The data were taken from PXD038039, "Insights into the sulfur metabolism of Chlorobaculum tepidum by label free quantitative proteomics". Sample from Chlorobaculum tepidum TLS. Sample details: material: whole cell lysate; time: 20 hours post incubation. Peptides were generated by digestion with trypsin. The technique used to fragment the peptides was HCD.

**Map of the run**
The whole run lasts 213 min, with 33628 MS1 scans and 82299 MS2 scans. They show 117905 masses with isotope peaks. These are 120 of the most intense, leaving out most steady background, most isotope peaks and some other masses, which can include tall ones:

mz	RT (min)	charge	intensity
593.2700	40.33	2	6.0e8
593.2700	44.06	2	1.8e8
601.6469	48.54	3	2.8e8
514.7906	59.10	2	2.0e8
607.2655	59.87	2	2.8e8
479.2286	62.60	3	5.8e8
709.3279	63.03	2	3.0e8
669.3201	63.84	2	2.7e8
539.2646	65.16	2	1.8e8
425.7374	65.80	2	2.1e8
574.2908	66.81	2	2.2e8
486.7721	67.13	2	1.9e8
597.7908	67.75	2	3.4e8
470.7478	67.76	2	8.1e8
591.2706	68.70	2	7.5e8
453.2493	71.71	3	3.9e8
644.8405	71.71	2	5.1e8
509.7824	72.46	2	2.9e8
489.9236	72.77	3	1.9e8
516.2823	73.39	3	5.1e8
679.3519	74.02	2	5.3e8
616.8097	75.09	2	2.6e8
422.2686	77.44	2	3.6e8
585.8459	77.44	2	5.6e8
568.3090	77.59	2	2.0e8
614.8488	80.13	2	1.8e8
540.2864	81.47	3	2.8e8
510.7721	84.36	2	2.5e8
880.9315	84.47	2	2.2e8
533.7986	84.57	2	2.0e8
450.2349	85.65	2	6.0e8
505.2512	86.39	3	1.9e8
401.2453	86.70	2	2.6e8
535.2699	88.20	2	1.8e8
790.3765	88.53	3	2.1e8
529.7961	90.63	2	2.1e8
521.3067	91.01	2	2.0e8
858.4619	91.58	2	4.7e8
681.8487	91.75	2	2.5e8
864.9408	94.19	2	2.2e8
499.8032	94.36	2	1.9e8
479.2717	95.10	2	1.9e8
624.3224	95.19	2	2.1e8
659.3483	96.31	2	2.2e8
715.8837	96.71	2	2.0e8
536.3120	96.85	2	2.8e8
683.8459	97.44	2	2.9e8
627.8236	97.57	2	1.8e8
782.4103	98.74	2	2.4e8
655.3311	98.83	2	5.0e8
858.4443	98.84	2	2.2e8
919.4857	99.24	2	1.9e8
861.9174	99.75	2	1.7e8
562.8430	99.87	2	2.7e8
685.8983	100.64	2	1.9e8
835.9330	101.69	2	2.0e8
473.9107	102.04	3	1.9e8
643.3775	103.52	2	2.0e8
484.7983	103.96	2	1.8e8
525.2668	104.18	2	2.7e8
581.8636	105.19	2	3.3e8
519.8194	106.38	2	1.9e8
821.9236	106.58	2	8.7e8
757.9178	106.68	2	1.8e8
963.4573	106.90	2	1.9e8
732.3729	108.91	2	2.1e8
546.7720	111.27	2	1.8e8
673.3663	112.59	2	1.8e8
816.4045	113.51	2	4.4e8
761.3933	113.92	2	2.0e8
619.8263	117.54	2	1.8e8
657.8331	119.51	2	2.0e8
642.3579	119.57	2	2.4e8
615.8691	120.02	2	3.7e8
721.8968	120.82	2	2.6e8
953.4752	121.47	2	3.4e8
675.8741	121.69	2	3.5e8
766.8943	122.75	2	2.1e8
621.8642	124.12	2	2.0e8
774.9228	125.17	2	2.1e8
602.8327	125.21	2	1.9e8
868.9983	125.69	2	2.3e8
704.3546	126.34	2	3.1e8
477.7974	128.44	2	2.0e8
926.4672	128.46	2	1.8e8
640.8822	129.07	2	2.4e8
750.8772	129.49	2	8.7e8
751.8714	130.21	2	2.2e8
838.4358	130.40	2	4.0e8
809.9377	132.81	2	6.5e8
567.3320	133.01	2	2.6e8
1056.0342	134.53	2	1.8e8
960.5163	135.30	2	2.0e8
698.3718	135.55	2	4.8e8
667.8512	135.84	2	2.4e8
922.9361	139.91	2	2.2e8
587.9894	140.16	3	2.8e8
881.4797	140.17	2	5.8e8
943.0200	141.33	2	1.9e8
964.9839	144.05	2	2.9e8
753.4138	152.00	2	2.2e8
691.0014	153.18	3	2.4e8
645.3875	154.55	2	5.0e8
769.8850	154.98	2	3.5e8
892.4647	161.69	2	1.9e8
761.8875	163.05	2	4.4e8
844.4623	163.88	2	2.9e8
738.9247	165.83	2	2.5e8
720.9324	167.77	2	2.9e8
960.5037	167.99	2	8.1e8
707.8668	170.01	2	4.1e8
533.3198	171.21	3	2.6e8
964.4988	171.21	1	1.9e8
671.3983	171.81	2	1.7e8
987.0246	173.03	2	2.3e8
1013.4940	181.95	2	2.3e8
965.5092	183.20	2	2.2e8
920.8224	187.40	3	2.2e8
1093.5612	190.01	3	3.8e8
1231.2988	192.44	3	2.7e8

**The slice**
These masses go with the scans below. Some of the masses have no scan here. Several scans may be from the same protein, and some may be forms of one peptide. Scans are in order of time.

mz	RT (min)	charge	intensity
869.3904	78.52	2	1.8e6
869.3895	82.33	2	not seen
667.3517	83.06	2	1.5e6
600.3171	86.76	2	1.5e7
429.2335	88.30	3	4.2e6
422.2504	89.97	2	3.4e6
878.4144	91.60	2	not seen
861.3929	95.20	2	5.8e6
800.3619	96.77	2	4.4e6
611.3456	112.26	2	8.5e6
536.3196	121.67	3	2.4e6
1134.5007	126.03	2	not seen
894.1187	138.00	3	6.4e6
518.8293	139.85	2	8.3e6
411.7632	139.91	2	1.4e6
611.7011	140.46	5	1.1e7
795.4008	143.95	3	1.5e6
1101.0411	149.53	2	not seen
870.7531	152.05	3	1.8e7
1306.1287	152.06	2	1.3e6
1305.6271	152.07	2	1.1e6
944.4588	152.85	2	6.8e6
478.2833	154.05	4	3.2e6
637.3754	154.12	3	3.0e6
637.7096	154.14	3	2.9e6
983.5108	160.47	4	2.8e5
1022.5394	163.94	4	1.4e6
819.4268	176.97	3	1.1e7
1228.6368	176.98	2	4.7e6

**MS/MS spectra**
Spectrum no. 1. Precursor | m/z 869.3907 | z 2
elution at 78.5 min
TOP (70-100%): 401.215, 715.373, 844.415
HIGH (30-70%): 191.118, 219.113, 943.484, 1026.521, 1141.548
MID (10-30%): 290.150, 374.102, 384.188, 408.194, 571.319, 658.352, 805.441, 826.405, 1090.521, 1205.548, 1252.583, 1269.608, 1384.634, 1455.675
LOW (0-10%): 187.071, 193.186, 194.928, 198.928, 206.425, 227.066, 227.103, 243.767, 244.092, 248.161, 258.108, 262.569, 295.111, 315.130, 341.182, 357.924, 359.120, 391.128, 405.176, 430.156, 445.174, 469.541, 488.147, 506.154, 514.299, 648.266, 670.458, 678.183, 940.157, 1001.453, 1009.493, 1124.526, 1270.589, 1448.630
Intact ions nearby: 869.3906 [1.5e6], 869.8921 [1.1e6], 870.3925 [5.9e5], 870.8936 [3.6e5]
Fragment ions:
y3: 401.215
y4: 514.299
y5: 571.319
y6: 658.352
y7: 715.373
y8: 844.415
y9: 943.484
y10: 1090.521
y11: 1205.548
y13: 1448.630
b2: 219.113
b3: 290.150
b4: 405.176
b6: 648.266
y3-NH3: 384.188
y8-H2O: 826.405
y10-CH4SO: 1026.521
y11-CH4SO: 1141.548
y12-CH4SO: 1269.608
y13-CH4SO: 1384.634
y14-CH4SO: 1455.675
a2: 191.118
internal AD: 187.071
internal PE: 227.103
internal DQ: 244.092
internal AAD: 258.108
internal ADQ: 315.130
internal DQD: 359.120
internal QDM(ox): 391.128
internal ADQD: 430.156
internal DQDM(ox): 506.154
Best hit: FAADQDM(ox)VEGSGLPER
Confidence: near certain, 99%
Protein: Glutamate synthase, small subunit, putative (CT0282, Q8KFP0)

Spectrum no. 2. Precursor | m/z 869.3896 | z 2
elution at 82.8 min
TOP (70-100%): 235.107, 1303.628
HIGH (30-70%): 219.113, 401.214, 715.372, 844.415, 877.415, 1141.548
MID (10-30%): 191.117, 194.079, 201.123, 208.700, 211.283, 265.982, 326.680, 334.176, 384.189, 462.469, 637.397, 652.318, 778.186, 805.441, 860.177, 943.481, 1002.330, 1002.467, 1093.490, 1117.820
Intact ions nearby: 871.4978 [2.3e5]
The same precursor as scan 1, but 4 min later. The peaks in common include that scan's b2, y3, y7, y8 and y9.
Fragment ions:
y3: 401.214
y7: 715.372
y8: 844.415
y9: 943.481
b2: 219.113
y3-NH3: 384.189
y11-CH4SO: 1141.548
a2: 191.117
Best hit: FAADQDM(ox)VEGSGLPER
Confidence: very likely, 90%
Protein: Glutamate synthase, small subunit, putative (CT0282, Q8KFP0)

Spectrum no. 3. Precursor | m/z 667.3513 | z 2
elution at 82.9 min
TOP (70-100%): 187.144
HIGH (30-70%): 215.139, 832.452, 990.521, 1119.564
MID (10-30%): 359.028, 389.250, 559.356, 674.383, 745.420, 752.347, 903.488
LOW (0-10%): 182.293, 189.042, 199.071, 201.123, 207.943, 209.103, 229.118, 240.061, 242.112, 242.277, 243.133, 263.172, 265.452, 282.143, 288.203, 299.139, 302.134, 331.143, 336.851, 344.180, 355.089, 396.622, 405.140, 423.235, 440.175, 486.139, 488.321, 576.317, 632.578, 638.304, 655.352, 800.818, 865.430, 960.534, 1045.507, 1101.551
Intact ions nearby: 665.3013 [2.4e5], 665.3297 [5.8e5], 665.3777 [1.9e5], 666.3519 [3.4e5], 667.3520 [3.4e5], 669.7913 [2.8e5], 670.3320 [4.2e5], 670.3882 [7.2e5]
Fragment ions:
y2: 288.203
y3: 389.250
y4: 488.321
y5: 559.356
y6: 674.383
y7: 745.420
y8: 832.452
y9: 903.488
y10: 990.521
y11: 1119.564
b2: 215.139
b3: 344.180
y11-H2O: 1101.551
a2: 187.144
internal VT: 201.123
internal LE: 243.133
Best hit: TLESASADAVTIR
Confidence: near certain, 99%
Protein: Glutamate synthase, small subunit, putative (CT0282, Q8KFP0)

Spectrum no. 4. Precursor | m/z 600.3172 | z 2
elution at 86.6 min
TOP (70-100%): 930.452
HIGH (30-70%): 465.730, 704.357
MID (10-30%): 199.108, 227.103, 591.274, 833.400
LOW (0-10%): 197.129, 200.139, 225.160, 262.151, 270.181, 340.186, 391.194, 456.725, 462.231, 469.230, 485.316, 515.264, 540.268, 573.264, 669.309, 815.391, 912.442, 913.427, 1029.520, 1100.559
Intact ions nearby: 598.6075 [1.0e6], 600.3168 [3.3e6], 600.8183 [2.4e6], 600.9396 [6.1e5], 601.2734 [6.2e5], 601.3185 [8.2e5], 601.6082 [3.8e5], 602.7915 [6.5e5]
Fragment ions:
y2: 262.151
y3: 391.194
y4: 462.231
y5: 591.274
y6: 704.357
y7: 833.400
y8: 930.452
y8 2+: 465.730
y9: 1029.520
y9 2+: 515.264
y10: 1100.559
b3: 270.181
y5-H2O: 573.264
y7-H2O: 815.391
y8-H2O: 912.442
y8-NH3: 913.427
y8-H2O 2+: 456.725
internal VP: 197.129
internal PE-CO: 199.108
internal PE: 227.103
internal PEL: 340.186
internal PELE: 469.230
internal PELEA: 540.268
internal PELEAE: 669.309
Best hit: VAVPELEAESR
Confidence: near certain, 99%
Protein: Glutamate synthase, small subunit, putative (CT0282, Q8KFP0)

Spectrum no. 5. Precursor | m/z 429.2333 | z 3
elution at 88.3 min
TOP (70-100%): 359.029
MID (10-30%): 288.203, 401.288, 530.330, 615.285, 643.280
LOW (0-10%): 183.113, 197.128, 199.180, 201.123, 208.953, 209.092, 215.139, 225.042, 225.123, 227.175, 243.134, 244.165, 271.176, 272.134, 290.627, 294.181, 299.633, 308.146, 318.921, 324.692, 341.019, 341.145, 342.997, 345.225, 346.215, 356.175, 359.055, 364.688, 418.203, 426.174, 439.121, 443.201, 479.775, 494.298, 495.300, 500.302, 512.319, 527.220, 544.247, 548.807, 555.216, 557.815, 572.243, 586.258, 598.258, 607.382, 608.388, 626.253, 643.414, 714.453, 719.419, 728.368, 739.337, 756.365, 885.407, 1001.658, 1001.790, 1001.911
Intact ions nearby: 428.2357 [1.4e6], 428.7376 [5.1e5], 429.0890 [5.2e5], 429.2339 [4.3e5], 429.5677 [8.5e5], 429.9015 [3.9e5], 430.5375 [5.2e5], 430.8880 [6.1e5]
Fragment ions:
y2: 288.203
y3: 401.288
y4: 530.330
y5: 643.414
y6: 714.453
y8 2+: 500.302
y9 2+: 557.815
b4: 443.201
b5: 572.243
b6: 643.280
b7: 756.365
b8: 885.407
y2-NH3: 271.176
y4-H2O: 512.319
y9-H2O 2+: 548.807
b4-NH3: 426.174
b5-NH3: 555.216
b6-NH3: 626.253
b7-NH3: 739.337
a5: 544.247
a6: 615.285
a7: 728.368
Best hit: GNDREALEIIR
Confidence: near certain, 99%
Protein: Glutamate synthase, small subunit, putative (CT0282, Q8KFP0)

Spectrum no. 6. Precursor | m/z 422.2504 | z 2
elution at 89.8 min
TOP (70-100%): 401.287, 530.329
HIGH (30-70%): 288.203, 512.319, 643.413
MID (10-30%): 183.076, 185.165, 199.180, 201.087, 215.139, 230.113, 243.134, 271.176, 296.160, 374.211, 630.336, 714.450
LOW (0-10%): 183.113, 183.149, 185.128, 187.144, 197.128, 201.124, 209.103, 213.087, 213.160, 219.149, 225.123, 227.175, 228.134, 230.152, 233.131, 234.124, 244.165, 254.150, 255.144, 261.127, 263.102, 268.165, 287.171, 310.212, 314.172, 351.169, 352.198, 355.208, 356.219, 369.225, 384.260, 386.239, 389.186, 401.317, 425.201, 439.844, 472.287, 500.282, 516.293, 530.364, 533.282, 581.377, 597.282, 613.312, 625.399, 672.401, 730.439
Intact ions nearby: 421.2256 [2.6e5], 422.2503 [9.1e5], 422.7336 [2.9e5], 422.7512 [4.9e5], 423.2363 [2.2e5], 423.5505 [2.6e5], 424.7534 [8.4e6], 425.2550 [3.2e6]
Compared with scan 5, this peptide measures about 442.19 Da lighter. The peaks in common include scan 5's y2, y3, y4, y5 and y6. Shifted by that mass: that scan's b6 to 201.087 (b2 here), b7 to 314.172 (b3 here).
Fragment ions:
y2: 288.203
y3: 401.287
y4: 530.329
y5: 643.413
y6: 714.450
b2: 201.087
b3: 314.172
y2-NH3: 271.176
y3-NH3: 384.260
y4-H2O: 512.319
y5-H2O: 625.399
b2-H2O: 183.076
b3-H2O: 296.160
b4-H2O: 425.201
internal AL: 185.128
internal II-CO: 199.180
internal LE-CO: 215.139
internal LE-H2O: 225.123
internal II: 227.175
internal LE: 243.134
internal LEI: 356.219
Best hit: EALEIIR
Confidence: near certain, 99%
Protein: Glutamate synthase, small subunit, putative (CT0282, Q8KFP0)

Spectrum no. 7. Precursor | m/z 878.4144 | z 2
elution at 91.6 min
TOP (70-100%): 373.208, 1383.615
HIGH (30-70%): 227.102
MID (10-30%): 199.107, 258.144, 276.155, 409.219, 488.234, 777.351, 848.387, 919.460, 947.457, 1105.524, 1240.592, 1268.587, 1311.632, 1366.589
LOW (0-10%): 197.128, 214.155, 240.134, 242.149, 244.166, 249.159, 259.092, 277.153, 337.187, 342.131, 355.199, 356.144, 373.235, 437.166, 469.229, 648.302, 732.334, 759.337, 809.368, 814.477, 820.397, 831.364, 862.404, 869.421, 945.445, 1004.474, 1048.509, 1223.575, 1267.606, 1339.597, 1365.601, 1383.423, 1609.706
Fragment ions:
y2: 276.155
y3: 373.208
y4: 488.234
y7: 809.368
b6: 777.351
b7: 848.387
b8: 947.457
b9: 1048.509
b10: 1105.524
b11: 1268.587
b12: 1383.615
b14: 1609.706
y2-H2O: 258.144
y3-H2O: 355.199
b6-H2O: 759.337
b7-NH3: 831.364
b12-H2O: 1365.601
b12-NH3: 1366.589
a7: 820.397
a8: 919.460
a11: 1240.592
internal PE-CO: 199.107
internal PE: 227.102
internal EE: 259.092
internal DPE: 342.131
internal TGYD: 437.166
Best hit: RQSFEEAVTGYDPEK
Confidence: near certain, 99%
Protein: Glutamate synthase, small subunit, putative (CT0282, Q8KFP0)

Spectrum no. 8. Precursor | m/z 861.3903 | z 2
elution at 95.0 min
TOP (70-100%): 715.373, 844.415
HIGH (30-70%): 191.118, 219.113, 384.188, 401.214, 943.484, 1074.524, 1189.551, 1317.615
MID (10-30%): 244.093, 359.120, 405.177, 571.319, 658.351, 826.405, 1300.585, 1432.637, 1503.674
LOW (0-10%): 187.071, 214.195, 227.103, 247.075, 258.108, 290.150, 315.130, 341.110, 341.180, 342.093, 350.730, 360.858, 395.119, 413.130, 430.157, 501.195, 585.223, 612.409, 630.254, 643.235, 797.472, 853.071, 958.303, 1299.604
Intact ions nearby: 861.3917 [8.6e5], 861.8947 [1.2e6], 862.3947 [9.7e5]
Relative to scan 2, the neutral mass is about 16.00 Da lighter. Shared peaks include that scan's b2, y3, y7, y8 and y9.
Fragment ions:
y3: 401.214
y5: 571.319
y6: 658.351
y7: 715.373
y8: 844.415
y9: 943.484
y10: 1074.524
y11: 1189.551
y12: 1317.615
y13: 1432.637
y14: 1503.674
b2: 219.113
b3: 290.150
b4: 405.177
y3-NH3: 384.188
y8-H2O: 826.405
y12-H2O: 1299.604
y12-NH3: 1300.585
b6-H2O: 630.254
a2: 191.118
internal AD: 187.071
internal PE: 227.103
internal DQ: 244.093
internal DM: 247.075
internal AAD: 258.108
internal ADQ: 315.130
internal DQD: 359.120
internal ADQD: 430.157
Best hit: FAADQDMVEGSGLPER
Confidence: near certain, 99%
Protein: Glutamate synthase, small subunit, putative (CT0282, Q8KFP0)

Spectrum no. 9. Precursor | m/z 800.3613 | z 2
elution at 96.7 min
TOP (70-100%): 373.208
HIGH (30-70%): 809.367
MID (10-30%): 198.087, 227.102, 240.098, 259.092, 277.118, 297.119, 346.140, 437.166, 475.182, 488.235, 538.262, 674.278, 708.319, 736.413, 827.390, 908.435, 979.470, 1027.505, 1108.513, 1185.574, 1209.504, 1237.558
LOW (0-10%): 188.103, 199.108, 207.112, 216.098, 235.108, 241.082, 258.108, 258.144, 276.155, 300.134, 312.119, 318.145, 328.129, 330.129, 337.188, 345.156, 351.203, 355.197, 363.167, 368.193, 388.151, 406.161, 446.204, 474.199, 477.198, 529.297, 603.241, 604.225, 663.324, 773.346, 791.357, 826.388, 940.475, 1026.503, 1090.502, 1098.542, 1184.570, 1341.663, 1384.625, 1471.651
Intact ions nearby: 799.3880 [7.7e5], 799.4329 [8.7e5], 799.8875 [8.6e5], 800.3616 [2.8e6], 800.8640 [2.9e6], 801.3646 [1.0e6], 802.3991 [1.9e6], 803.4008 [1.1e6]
Against scan 7, this peptide measures about 156.11 Da lighter. Shared peaks include that scan's y2, y3, y4 and y7. Moved by the same mass: that scan's b8 to 791.357 (b7 here).
Fragment ions:
y2: 276.155
y3: 373.208
y4: 488.235
y6: 708.319
y7: 809.367
y8: 908.435
y9: 979.470
y10: 1108.513
y11: 1237.558
y12: 1384.625
y13: 1471.651
b2: 216.098
b3: 363.167
b7: 791.357
y2-H2O: 258.144
y3-H2O: 355.197
y8-NH3 2+: 446.204
y10-H2O: 1090.502
b2-H2O: 198.087
b3-H2O: 345.156
b3-NH3: 346.140
b4-H2O: 474.199
b4-NH3: 475.182
b5-H2O: 603.241
b5-NH3: 604.225
b6-H2O: 674.278
b7-H2O: 773.346
b11-H2O: 1209.504
a2: 188.103
internal PE-CO: 199.108
internal SF-CO: 207.112
internal PE: 227.102
internal SF: 235.108
internal EE-H2O: 241.082
internal EE: 259.092
internal FE: 277.118
internal EEA-H2O: 312.119
internal EEA: 330.129
internal FEE-H2O: 388.151
internal FEE: 406.161
internal TGYD: 437.166
internal FEEA: 477.198
Best hit: QSFEEAVTGYDPEK
Confidence: near certain, 99%
Protein: Glutamate synthase, small subunit, putative (CT0282, Q8KFP0)
Further peaks fit a co-eluting peptide: EQGVSASIYGSMVNR (2+, m/z 799.38): b2 258.108, y6 663.324, y7 826.388, y9 1026.503, y11 1184.570

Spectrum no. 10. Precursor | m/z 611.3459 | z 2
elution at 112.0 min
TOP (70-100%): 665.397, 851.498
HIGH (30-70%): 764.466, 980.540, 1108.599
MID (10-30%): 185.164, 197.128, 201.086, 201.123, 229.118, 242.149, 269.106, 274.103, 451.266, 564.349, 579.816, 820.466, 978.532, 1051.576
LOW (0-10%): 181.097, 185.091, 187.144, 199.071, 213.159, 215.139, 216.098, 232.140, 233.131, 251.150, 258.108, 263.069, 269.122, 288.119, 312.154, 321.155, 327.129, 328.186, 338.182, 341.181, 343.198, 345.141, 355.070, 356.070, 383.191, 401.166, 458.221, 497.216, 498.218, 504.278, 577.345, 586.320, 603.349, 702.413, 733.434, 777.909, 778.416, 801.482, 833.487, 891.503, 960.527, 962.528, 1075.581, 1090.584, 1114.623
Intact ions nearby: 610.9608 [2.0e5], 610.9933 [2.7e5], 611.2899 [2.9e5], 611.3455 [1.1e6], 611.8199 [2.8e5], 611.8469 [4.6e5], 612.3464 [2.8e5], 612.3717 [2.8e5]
Fragment ions:
y2: 338.182
y3: 451.266
y4: 564.349
y5: 665.397
y6: 764.466
y7: 851.498
y8: 980.540
y9: 1051.576
y10: 1108.599
b3: 242.149
b5: 458.221
y2-NH3: 321.155
y7-H2O: 833.487
y8-H2O: 962.528
y10-H2O: 1090.584
internal TI-CO: 187.144
internal TI-H2O: 197.128
internal AE: 201.086
internal VT: 201.123
internal TI: 215.139
internal GAE: 258.108
internal AES: 288.119
internal GAES: 345.141
Best hit: LGAESVTILYR
Confidence: near certain, 99%
Protein: Glutamate synthase, small subunit, putative (CT0282, Q8KFP0)

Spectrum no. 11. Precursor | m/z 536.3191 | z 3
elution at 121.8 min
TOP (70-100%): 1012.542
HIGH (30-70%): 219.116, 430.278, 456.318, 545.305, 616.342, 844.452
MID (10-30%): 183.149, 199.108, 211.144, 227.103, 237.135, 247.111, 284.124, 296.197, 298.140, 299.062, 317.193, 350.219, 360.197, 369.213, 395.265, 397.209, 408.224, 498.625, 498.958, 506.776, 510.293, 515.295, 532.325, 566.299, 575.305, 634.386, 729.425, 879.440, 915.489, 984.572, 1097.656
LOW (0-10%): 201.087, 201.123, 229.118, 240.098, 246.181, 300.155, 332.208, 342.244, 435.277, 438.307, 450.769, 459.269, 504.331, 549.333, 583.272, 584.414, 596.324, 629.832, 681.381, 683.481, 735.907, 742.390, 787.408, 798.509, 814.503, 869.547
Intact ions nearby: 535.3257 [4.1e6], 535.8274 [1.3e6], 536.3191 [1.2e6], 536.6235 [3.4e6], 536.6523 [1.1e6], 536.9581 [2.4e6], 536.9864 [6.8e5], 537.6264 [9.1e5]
Fragment ions:
y2: 246.181
y4: 456.318
y5: 584.414
y6: 683.481
y6 2+: 342.244
y7: 798.509
y8: 869.547
y8 2+: 435.277
y9: 984.572
y10: 1097.656
y10 2+: 549.333
y12 2+: 634.386
y14 3+: 498.625
b2: 211.144
b5: 510.293
y4-H2O: 438.307
a2: 183.149
internal PEA: 298.140
internal EAV: 300.155
internal PEAV: 397.209
y14 3+ 13C: 498.958
Best hit: LPEAVIDADVKPLVK
Confidence: near certain, 99%
Protein: Glutamate synthase, small subunit, putative (CT0282, Q8KFP0)
Further peaks fit a co-eluting peptide: M(ox)VLVHPADIADIAAR (3+, m/z 536.62): b2 247.111, y3 317.193, b3 360.197, y4 430.278, y5 545.305, b5 596.324, y6 616.342, y7 729.425, y8 844.452, b8 879.440, y9 915.489, y10 1012.542

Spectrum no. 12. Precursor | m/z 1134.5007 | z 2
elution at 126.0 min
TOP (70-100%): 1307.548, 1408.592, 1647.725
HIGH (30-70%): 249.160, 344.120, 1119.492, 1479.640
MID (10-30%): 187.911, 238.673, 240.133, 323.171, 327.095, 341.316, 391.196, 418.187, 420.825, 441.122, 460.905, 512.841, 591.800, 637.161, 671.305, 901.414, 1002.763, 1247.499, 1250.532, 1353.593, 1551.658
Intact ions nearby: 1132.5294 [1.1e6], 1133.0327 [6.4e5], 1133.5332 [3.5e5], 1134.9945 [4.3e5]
Fragment ions:
y8: 901.414
y10: 1119.492
y11: 1250.532
y12: 1307.548
y13: 1408.592
y14: 1479.640
y16: 1647.725
b3: 391.196
a2: 249.160
internal PAA: 240.133
internal NGGD: 344.120
Best hit: YLNGGDPAATGMSMFNSSYGAR as its M+1 isotope
Confidence: very likely, 90%
Protein: Glutamate synthase, small subunit, putative (CT0282, Q8KFP0)

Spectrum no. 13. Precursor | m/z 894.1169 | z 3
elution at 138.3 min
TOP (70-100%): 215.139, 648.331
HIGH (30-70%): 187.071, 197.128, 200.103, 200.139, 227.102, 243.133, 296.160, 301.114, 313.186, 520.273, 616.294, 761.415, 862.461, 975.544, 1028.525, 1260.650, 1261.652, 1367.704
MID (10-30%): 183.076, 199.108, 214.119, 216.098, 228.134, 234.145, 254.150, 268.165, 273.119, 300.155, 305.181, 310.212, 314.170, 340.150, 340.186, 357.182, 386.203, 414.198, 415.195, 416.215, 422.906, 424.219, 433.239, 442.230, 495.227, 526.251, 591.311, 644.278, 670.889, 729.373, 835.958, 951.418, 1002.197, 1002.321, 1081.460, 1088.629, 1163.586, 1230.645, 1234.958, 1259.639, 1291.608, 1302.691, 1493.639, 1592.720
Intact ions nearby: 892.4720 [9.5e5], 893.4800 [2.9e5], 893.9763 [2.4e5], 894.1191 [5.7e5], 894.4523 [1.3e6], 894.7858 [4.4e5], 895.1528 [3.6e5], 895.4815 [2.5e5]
Fragment ions:
y2: 234.145
y3: 305.181
y4: 433.239
y5: 520.273
y6: 591.311
y6 2+: 296.160
y7: 648.331
y8: 761.415
y9: 862.461
y10: 975.544
y11: 1088.629
b2: 187.071
b3: 301.114
b4: 414.198
b13: 1493.639
b14: 1592.720
y4-NH3: 416.215
a3: 273.119
a4: 386.203
internal GAS: 216.098
Best hit: DANLEELQQEHDAVLLTIGASQASK
Confidence: near certain, 99%
Protein: Glutamate synthase, small subunit, putative (CT0282, Q8KFP0)

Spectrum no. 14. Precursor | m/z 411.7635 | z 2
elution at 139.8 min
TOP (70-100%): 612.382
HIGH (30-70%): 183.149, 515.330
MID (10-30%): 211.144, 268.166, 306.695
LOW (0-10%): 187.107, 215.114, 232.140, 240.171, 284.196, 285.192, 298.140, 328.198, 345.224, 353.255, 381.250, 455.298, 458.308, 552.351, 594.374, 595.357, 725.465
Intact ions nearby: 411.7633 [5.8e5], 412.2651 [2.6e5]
Fragment ions:
y2: 232.140
y3: 345.224
y4: 458.308
y5: 515.330
y6: 612.382
y6 2+: 306.695
y7: 725.465
b2: 211.144
y2-NH3: 215.114
y3-NH3: 328.198
y6-NH3: 595.357
a2: 183.149
internal LPG: 268.166
internal GIL: 284.196
internal LPGI: 381.250
Best hit: PLPGILGR
Confidence: near certain, 99%
Protein: Glutamate synthase, small subunit, putative (CT0282, Q8KFP0)

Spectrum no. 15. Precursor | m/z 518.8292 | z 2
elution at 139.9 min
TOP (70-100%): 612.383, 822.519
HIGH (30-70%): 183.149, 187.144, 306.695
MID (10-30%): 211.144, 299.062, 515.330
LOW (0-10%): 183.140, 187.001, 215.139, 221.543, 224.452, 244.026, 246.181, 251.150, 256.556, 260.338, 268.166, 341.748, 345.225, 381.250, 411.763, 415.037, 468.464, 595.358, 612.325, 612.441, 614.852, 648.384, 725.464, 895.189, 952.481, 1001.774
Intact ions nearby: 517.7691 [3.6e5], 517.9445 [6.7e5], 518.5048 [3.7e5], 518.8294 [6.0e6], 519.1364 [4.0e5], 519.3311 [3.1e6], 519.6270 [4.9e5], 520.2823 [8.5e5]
Relative to scan 14, this peptide measures about 214.13 Da heavier. The peaks in common include scan 14's y3, y5, y6, y6 2+ and y7.
Fragment ions:
y3: 345.225
y5: 515.330
y6: 612.383
y6 2+: 306.695
y7: 725.464
y8: 822.519
y8 2+: 411.763
b2: 215.139
y6-NH3: 595.358
a2: 187.144
internal IP-CO: 183.149
internal IP: 211.144
internal LPG: 268.166
internal LPGI: 381.250
Best hit: TIPLPGILGR
Confidence: near certain, 99%
Protein: Glutamate synthase, small subunit, putative (CT0282, Q8KFP0)

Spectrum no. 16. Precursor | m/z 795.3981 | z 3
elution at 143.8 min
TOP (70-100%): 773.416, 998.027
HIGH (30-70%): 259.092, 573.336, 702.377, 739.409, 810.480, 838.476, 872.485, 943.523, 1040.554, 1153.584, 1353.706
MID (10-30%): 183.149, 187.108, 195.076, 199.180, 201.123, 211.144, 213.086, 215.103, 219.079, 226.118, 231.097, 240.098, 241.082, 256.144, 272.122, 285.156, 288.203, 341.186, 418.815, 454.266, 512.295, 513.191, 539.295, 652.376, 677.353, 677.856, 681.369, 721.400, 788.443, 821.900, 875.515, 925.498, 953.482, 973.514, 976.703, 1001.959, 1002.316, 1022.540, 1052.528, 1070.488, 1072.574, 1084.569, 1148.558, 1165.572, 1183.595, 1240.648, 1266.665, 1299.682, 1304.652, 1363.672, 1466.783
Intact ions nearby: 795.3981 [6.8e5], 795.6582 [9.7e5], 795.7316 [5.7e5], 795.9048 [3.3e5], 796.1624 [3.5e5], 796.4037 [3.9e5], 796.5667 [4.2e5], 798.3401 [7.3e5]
Fragment ions:
y2: 288.203
y5: 573.336
y6: 702.377
y7: 773.416
y8: 872.485
y9: 943.523
y10: 1072.574
y18 2+: 998.027
b2: 259.092
b9: 1070.488
b2-H2O: 241.082
b10-H2O: 1165.572
a2: 231.097
internal PANRLE: 681.369
Best hit: EEMPANRLEIEEAVAEGVELR
Confidence: near certain, 99%
Protein: Glutamate synthase, small subunit, putative (CT0282, Q8KFP0)

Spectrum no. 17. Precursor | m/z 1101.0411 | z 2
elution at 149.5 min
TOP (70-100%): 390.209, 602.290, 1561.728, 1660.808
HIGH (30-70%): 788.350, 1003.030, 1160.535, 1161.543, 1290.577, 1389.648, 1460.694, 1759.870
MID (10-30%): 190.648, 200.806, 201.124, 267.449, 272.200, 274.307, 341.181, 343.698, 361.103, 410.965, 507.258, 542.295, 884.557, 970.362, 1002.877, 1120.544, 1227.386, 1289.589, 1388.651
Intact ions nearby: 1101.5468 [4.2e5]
Fragment ions:
y4: 390.209
y6: 602.290
y8: 788.350
y11: 1160.535
y12: 1289.589
y13: 1388.651
b6: 542.295
y11 13C: 1161.543
y13 13C: 1389.648
Best hit: GANSLVVTAVEMQLGEPDASGR
Confidence: very likely, 90%
Protein: Glutamate synthase, small subunit, putative (CT0282, Q8KFP0)

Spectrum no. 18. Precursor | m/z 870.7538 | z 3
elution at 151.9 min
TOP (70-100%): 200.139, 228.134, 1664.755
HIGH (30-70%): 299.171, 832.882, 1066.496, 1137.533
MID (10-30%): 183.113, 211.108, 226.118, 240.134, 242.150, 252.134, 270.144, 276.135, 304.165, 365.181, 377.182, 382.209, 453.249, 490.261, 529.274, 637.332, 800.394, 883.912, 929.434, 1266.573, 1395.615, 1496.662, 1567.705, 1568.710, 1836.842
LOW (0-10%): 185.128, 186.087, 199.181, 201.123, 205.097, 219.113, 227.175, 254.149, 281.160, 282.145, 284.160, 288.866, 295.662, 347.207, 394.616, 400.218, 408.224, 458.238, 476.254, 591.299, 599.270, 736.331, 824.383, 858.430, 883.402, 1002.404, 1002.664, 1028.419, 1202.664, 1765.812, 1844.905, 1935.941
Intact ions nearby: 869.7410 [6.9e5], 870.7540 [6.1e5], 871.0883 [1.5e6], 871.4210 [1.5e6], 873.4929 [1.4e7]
Fragment ions:
y4: 490.261
y5: 637.332
y6: 800.394
y7: 929.434
y8: 1066.496
y9: 1137.533
y10: 1266.573
y11: 1395.615
y12: 1496.662
y13: 1567.705
y14: 1664.755
y14 2+: 832.882
y15: 1765.812
y15 2+: 883.402
y16: 1836.842
b2: 228.134
b3: 299.171
b4: 400.218
b2-NH3: 211.108
b3-H2O: 281.160
b3-NH3: 282.145
b4-H2O: 382.209
b5-H2O: 453.249
a2: 200.139
internal SI-H2O: 183.113
internal LA: 185.128
internal SI: 201.123
internal FG: 205.097
internal AF: 219.113
internal ATP-H2O: 252.134
internal ATP: 270.144
internal AFG: 276.135
internal FGV: 304.165
internal TAFG: 377.182
internal PATEEA: 599.270
y13 13C: 1568.710
Best hit: NLATAFGVATPATEEAHEYFSIDR
Confidence: near certain, 99%
Protein: Glutamate synthase, small subunit, putative (CT0282, Q8KFP0)

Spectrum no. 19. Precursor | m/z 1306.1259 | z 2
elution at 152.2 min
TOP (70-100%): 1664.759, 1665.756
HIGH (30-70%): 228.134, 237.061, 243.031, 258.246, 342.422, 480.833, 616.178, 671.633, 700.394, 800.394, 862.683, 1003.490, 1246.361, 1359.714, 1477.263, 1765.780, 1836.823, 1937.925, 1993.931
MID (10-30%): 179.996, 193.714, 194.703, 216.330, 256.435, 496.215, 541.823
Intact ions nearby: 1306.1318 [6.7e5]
Fragment ions:
y6: 800.394
y14: 1664.759
y15: 1765.780
y16: 1836.823
b2: 228.134
y14 13C: 1665.756
Best hit: NLATAFGVATPATEEAHEYFSIDR as its M+1 isotope
Confidence: toss-up, 60%
Protein: Glutamate synthase, small subunit, putative (CT0282, Q8KFP0), if the peptide is right

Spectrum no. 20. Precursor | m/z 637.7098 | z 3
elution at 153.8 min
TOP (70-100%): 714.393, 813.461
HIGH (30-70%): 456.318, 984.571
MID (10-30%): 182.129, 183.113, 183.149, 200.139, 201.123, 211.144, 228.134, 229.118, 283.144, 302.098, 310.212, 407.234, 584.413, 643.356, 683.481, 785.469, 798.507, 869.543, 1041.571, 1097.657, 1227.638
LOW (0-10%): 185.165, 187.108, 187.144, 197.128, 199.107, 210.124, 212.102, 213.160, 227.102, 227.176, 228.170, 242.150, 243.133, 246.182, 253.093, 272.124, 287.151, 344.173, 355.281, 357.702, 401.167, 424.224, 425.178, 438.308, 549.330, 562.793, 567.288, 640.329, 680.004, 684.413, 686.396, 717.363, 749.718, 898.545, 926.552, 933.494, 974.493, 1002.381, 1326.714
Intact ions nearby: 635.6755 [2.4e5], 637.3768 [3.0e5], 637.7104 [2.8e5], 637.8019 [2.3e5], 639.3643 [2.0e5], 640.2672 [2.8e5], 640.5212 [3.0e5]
Fragment ions:
y2: 246.182
y4: 456.318
y5: 584.413
y6: 683.481
y7: 798.507
y8: 869.543
y9: 984.571
y10: 1097.657
y10 2+: 549.330
b5: 643.356
b6: 714.393
b6 2+: 357.702
b7: 813.461
b7 2+: 407.234
b8: 926.552
b9: 1041.571
b11: 1227.638
b12: 1326.714
y2-H2O: 228.170
y4-H2O: 438.308
b2-NH3: 287.151
a6: 686.396
a7: 785.469
a8: 898.545
internal LP-CO: 183.149
internal VI-CO: 185.165
internal PE-CO: 199.107
internal ID-CO: 201.123
internal LP: 211.144
internal VI: 213.160
internal PE: 227.102
internal ID: 229.118
internal DAD: 302.098
internal PLV: 310.212
internal DADV: 401.167
Best hit: FRLPEAVIDADVKPLVK as its M+1 isotope
Confidence: near certain, 99%
Protein: Glutamate synthase, small subunit, putative (CT0282, Q8KFP0)

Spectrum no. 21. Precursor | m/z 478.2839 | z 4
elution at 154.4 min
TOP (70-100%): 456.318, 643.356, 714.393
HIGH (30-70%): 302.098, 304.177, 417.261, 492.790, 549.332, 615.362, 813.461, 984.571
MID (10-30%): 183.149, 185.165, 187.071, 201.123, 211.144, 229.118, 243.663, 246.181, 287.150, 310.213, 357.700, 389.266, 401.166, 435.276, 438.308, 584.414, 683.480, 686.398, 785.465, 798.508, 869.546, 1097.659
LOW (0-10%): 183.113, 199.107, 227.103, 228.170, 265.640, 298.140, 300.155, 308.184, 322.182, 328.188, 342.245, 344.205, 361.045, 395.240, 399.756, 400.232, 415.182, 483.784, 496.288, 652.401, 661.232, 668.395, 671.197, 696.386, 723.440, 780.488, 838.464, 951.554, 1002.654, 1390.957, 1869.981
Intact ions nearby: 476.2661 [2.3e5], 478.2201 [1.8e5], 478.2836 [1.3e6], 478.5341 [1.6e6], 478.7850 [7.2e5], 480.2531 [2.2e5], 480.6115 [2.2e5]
Compared with scan 11, this peptide measures about 303.17 Da heavier. Recurring here: scan 11's y6, y6 2+, y7, y8, y8 2+, y9, y10 and y10 2+. Shifted by that mass: scan 11's b5 to 813.461 (b7 here).
Fragment ions:
y2: 246.181
y4: 456.318
y5: 584.414
y6: 683.480
y6 2+: 342.245
y7: 798.508
y7 2+: 399.756
y8: 869.546
y8 2+: 435.276
y9: 984.571
y9 2+: 492.790
y10: 1097.659
y10 2+: 549.332
b2: 304.177
b3: 417.261
b5: 643.356
b5 2+: 322.182
b6: 714.393
b6 2+: 357.700
b7: 813.461
y2-H2O: 228.170
y4-H2O: 438.308
y9-H2O 2+: 483.784
b2-NH3: 287.150
b3-NH3: 400.232
b6-H2O: 696.386
a3: 389.266
a5: 615.362
a6: 686.398
a7: 785.465
internal LP-CO: 183.149
internal DA: 187.071
internal PE-CO: 199.107
internal ID-CO: 201.123
internal LP: 211.144
internal PE: 227.103
internal ID: 229.118
internal PEA: 298.140
internal EAV: 300.155
internal DAD: 302.098
internal PLV: 310.213
internal VID: 328.188
internal DADV: 401.166
internal IDAD: 415.182
internal RLPE: 496.288
Best hit: FRLPEAVIDADVKPLVK
Confidence: near certain, 99%
Protein: Glutamate synthase, small subunit, putative (CT0282, Q8KFP0)

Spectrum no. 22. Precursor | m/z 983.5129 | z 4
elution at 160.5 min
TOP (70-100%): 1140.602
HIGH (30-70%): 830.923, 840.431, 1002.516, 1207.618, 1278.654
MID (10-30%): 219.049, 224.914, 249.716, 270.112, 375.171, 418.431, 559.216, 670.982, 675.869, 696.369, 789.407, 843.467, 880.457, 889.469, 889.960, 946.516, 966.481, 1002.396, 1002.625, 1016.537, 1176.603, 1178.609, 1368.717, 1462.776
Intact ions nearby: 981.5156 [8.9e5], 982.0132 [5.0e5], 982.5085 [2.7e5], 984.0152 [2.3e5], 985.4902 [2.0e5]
Fragment ions:
y9: 843.467
y12: 1140.602
y14: 1368.717
b13 2+: 696.369
b14: 1462.776
b15 2+: 789.407
b17 2+: 889.469
b36 3+: 1176.603
b16-H2O 2+: 830.923
b17-H2O 2+: 880.457
b20-NH3 2+: 1016.537
Best hit: RPVPVAGSEFTLHADTVISATGQQVDLPAEAAAGIGVER as its M+1 isotope
Confidence: toss-up, 55%
Protein: Glutamate synthase, small subunit, putative (CT0282, Q8KFP0), if the peptide is right

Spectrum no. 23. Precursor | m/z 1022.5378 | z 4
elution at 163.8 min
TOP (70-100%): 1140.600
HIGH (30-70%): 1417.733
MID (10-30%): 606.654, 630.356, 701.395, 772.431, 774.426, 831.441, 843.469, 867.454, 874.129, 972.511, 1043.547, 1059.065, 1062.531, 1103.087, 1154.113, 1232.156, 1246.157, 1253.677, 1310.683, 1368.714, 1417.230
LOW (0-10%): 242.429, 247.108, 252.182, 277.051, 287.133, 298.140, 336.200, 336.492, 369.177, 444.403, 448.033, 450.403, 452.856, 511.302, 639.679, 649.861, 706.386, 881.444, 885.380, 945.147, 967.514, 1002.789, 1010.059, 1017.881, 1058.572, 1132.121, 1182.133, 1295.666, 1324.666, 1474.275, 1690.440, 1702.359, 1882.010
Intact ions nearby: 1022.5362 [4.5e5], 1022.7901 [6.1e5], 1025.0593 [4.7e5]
Fragment ions:
y6: 630.356
y7: 701.395
y8: 772.431
y9: 843.469
y10: 972.511
y11: 1043.547
y12: 1140.600
y13: 1253.677
y14: 1368.714
y39 3+: 1310.683
b14 2+: 774.426
b16 2+: 867.454
b18 2+: 967.514
b21 2+: 1103.087
b23 2+: 1182.133
b24 2+: 1246.157
b27 2+: 1417.230
y2-NH3: 287.133
b20-H2O 2+: 1058.572
b20-NH3 2+: 1059.065
internal PAE: 298.140
internal PAEA: 369.177
b27 2+ 13C: 1417.733
Best hit: RRPVPVAGSEFTLHADTVISATGQQVDLPAEAAAGIGVER as its M+1 isotope
Confidence: toss-up, 55%
Also possible: RRPVPVAGSEFTLHADTVISATGQQ(deam)VDLPAEAAAGIGVER (long shot, 30%); RRPVPVAGSEFTLHADTVISATGQ(deam)QVDLPAEAAAGIGVER (long shot, 5%)
Protein: Glutamate synthase, small subunit, putative (CT0282, Q8KFP0)

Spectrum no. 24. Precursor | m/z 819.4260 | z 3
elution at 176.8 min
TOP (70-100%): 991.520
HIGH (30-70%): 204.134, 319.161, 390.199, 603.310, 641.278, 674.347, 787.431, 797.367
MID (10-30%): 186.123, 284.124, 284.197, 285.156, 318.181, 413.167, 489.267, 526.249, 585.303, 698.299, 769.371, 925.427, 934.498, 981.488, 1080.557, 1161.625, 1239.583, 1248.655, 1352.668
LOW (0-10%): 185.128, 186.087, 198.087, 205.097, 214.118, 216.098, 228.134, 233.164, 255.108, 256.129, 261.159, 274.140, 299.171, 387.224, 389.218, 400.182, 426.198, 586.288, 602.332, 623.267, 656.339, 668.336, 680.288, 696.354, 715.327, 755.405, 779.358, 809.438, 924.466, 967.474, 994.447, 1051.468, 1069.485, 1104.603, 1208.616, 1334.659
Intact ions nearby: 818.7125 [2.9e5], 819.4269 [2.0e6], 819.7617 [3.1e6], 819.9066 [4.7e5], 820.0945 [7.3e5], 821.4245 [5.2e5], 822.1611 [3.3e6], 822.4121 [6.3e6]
Fragment ions:
y2: 204.134
y3: 319.161
y4: 390.199
y5: 489.267
y6: 603.310
y7: 674.347
y8: 787.431
y9: 934.498
y10: 991.520
y11: 1104.603
y12: 1161.625
y13: 1248.655
b3: 284.197
b7: 696.354
b8: 809.438
b9: 924.466
b10: 981.488
b11: 1080.557
b12: 1208.616
b14: 1352.668
y2-H2O: 186.123
y6-H2O: 585.303
y6-NH3: 586.288
y7-H2O: 656.339
b14-H2O: 1334.659
internal LA: 185.128
internal AN: 186.087
internal QS-H2O: 198.087
internal GF: 205.097
internal NV: 214.118
internal QS: 216.098
internal VQ: 228.134
internal FL-CO: 233.164
internal FL: 261.159
internal PGE: 284.124
internal GVQ: 285.156
internal LAN: 299.171
internal IGF: 318.181
internal GFLA: 389.218
internal DGVQ: 400.182
internal PGEE: 413.167
internal PGEEL: 526.249
internal PGEELD: 641.278
Best hit: LGIPGEELDGVQSGIGFLANVADGK
Confidence: near certain, 99%
Protein: Glutamate synthase, small subunit, putative (CT0282, Q8KFP0)

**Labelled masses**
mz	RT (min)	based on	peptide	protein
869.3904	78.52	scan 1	FAADQDM(ox)VEGSGLPER	Glutamate synthase, small subunit, putative (Q8KFP0)
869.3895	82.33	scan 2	FAADQDM(ox)VEGSGLPER	Glutamate synthase, small subunit, putative (Q8KFP0)
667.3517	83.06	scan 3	TLESASADAVTIR	Glutamate synthase, small subunit, putative (Q8KFP0)
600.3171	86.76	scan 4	VAVPELEAESR	Glutamate synthase, small subunit, putative (Q8KFP0)
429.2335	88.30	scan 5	GNDREALEIIR	Glutamate synthase, small subunit, putative (Q8KFP0)
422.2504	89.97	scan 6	EALEIIR	Glutamate synthase, small subunit, putative (Q8KFP0)
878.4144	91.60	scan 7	RQSFEEAVTGYDPEK	Glutamate synthase, small subunit, putative (Q8KFP0)
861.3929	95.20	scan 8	FAADQDMVEGSGLPER	Glutamate synthase, small subunit, putative (Q8KFP0)
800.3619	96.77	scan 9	QSFEEAVTGYDPEK	Glutamate synthase, small subunit, putative (Q8KFP0)
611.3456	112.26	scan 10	LGAESVTILYR	Glutamate synthase, small subunit, putative (Q8KFP0)
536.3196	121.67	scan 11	LPEAVIDADVKPLVK	Glutamate synthase, small subunit, putative (Q8KFP0)
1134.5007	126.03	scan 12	YLNGGDPAATGMSMFNSSYGAR as its M+1 isotope	Glutamate synthase, small subunit, putative (Q8KFP0)
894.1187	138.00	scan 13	DANLEELQQEHDAVLLTIGASQASK	Glutamate synthase, small subunit, putative (Q8KFP0)
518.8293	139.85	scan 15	TIPLPGILGR	Glutamate synthase, small subunit, putative (Q8KFP0)
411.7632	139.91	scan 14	PLPGILGR	Glutamate synthase, small subunit, putative (Q8KFP0)
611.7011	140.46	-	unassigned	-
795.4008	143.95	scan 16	EEMPANRLEIEEAVAEGVELR	Glutamate synthase, small subunit, putative (Q8KFP0)
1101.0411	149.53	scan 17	GANSLVVTAVEMQLGEPDASGR	Glutamate synthase, small subunit, putative (Q8KFP0)
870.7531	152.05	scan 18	NLATAFGVATPATEEAHEYFSIDR	Glutamate synthase, small subunit, putative (Q8KFP0)
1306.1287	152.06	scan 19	NLATAFGVATPATEEAHEYFSIDR as its M+1 isotope (uncertain)	Glutamate synthase, small subunit, putative (Q8KFP0), if the peptide is right
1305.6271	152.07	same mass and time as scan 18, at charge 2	NLATAFGVATPATEEAHEYFSIDR	Glutamate synthase, small subunit, putative (Q8KFP0)
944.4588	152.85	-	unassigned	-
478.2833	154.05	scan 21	FRLPEAVIDADVKPLVK	Glutamate synthase, small subunit, putative (Q8KFP0)
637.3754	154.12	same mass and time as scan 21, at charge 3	FRLPEAVIDADVKPLVK	Glutamate synthase, small subunit, putative (Q8KFP0)
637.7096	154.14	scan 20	FRLPEAVIDADVKPLVK as its M+1 isotope	Glutamate synthase, small subunit, putative (Q8KFP0)
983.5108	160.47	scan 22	RPVPVAGSEFTLHADTVISATGQQVDLPAEAAAGIGVER as its M+1 isotope (uncertain)	Glutamate synthase, small subunit, putative (Q8KFP0), if the peptide is right
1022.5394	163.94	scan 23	RRPVPVAGSEFTLHADTVISATGQQVDLPAEAAAGIGVER as its M+1 isotope (modification uncertain)	Glutamate synthase, small subunit, putative (Q8KFP0)
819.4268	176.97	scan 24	LGIPGEELDGVQSGIGFLANVADGK	Glutamate synthase, small subunit, putative (Q8KFP0)
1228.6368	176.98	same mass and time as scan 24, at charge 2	LGIPGEELDGVQSGIGFLANVADGK	Glutamate synthase, small subunit, putative (Q8KFP0)

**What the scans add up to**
- Scans 1, 2, 3, 4, 5, 6, 7, 8, 9, 10, 11, 12, 13, 14, 15, 16, 17, 18, 20, 21, 23 and 24: 19 peptides of Glutamate synthase, small subunit, putative (CT0282, Q8KFP0). These scans cover residues 53-63, 65-74, 101-116, 167-183, 197-246, 273-283, 287-307, 318-379, 427-448, 465-490, 513-536 and 556-568 of its 582 residues. Scans 19 and 22 may belong here too.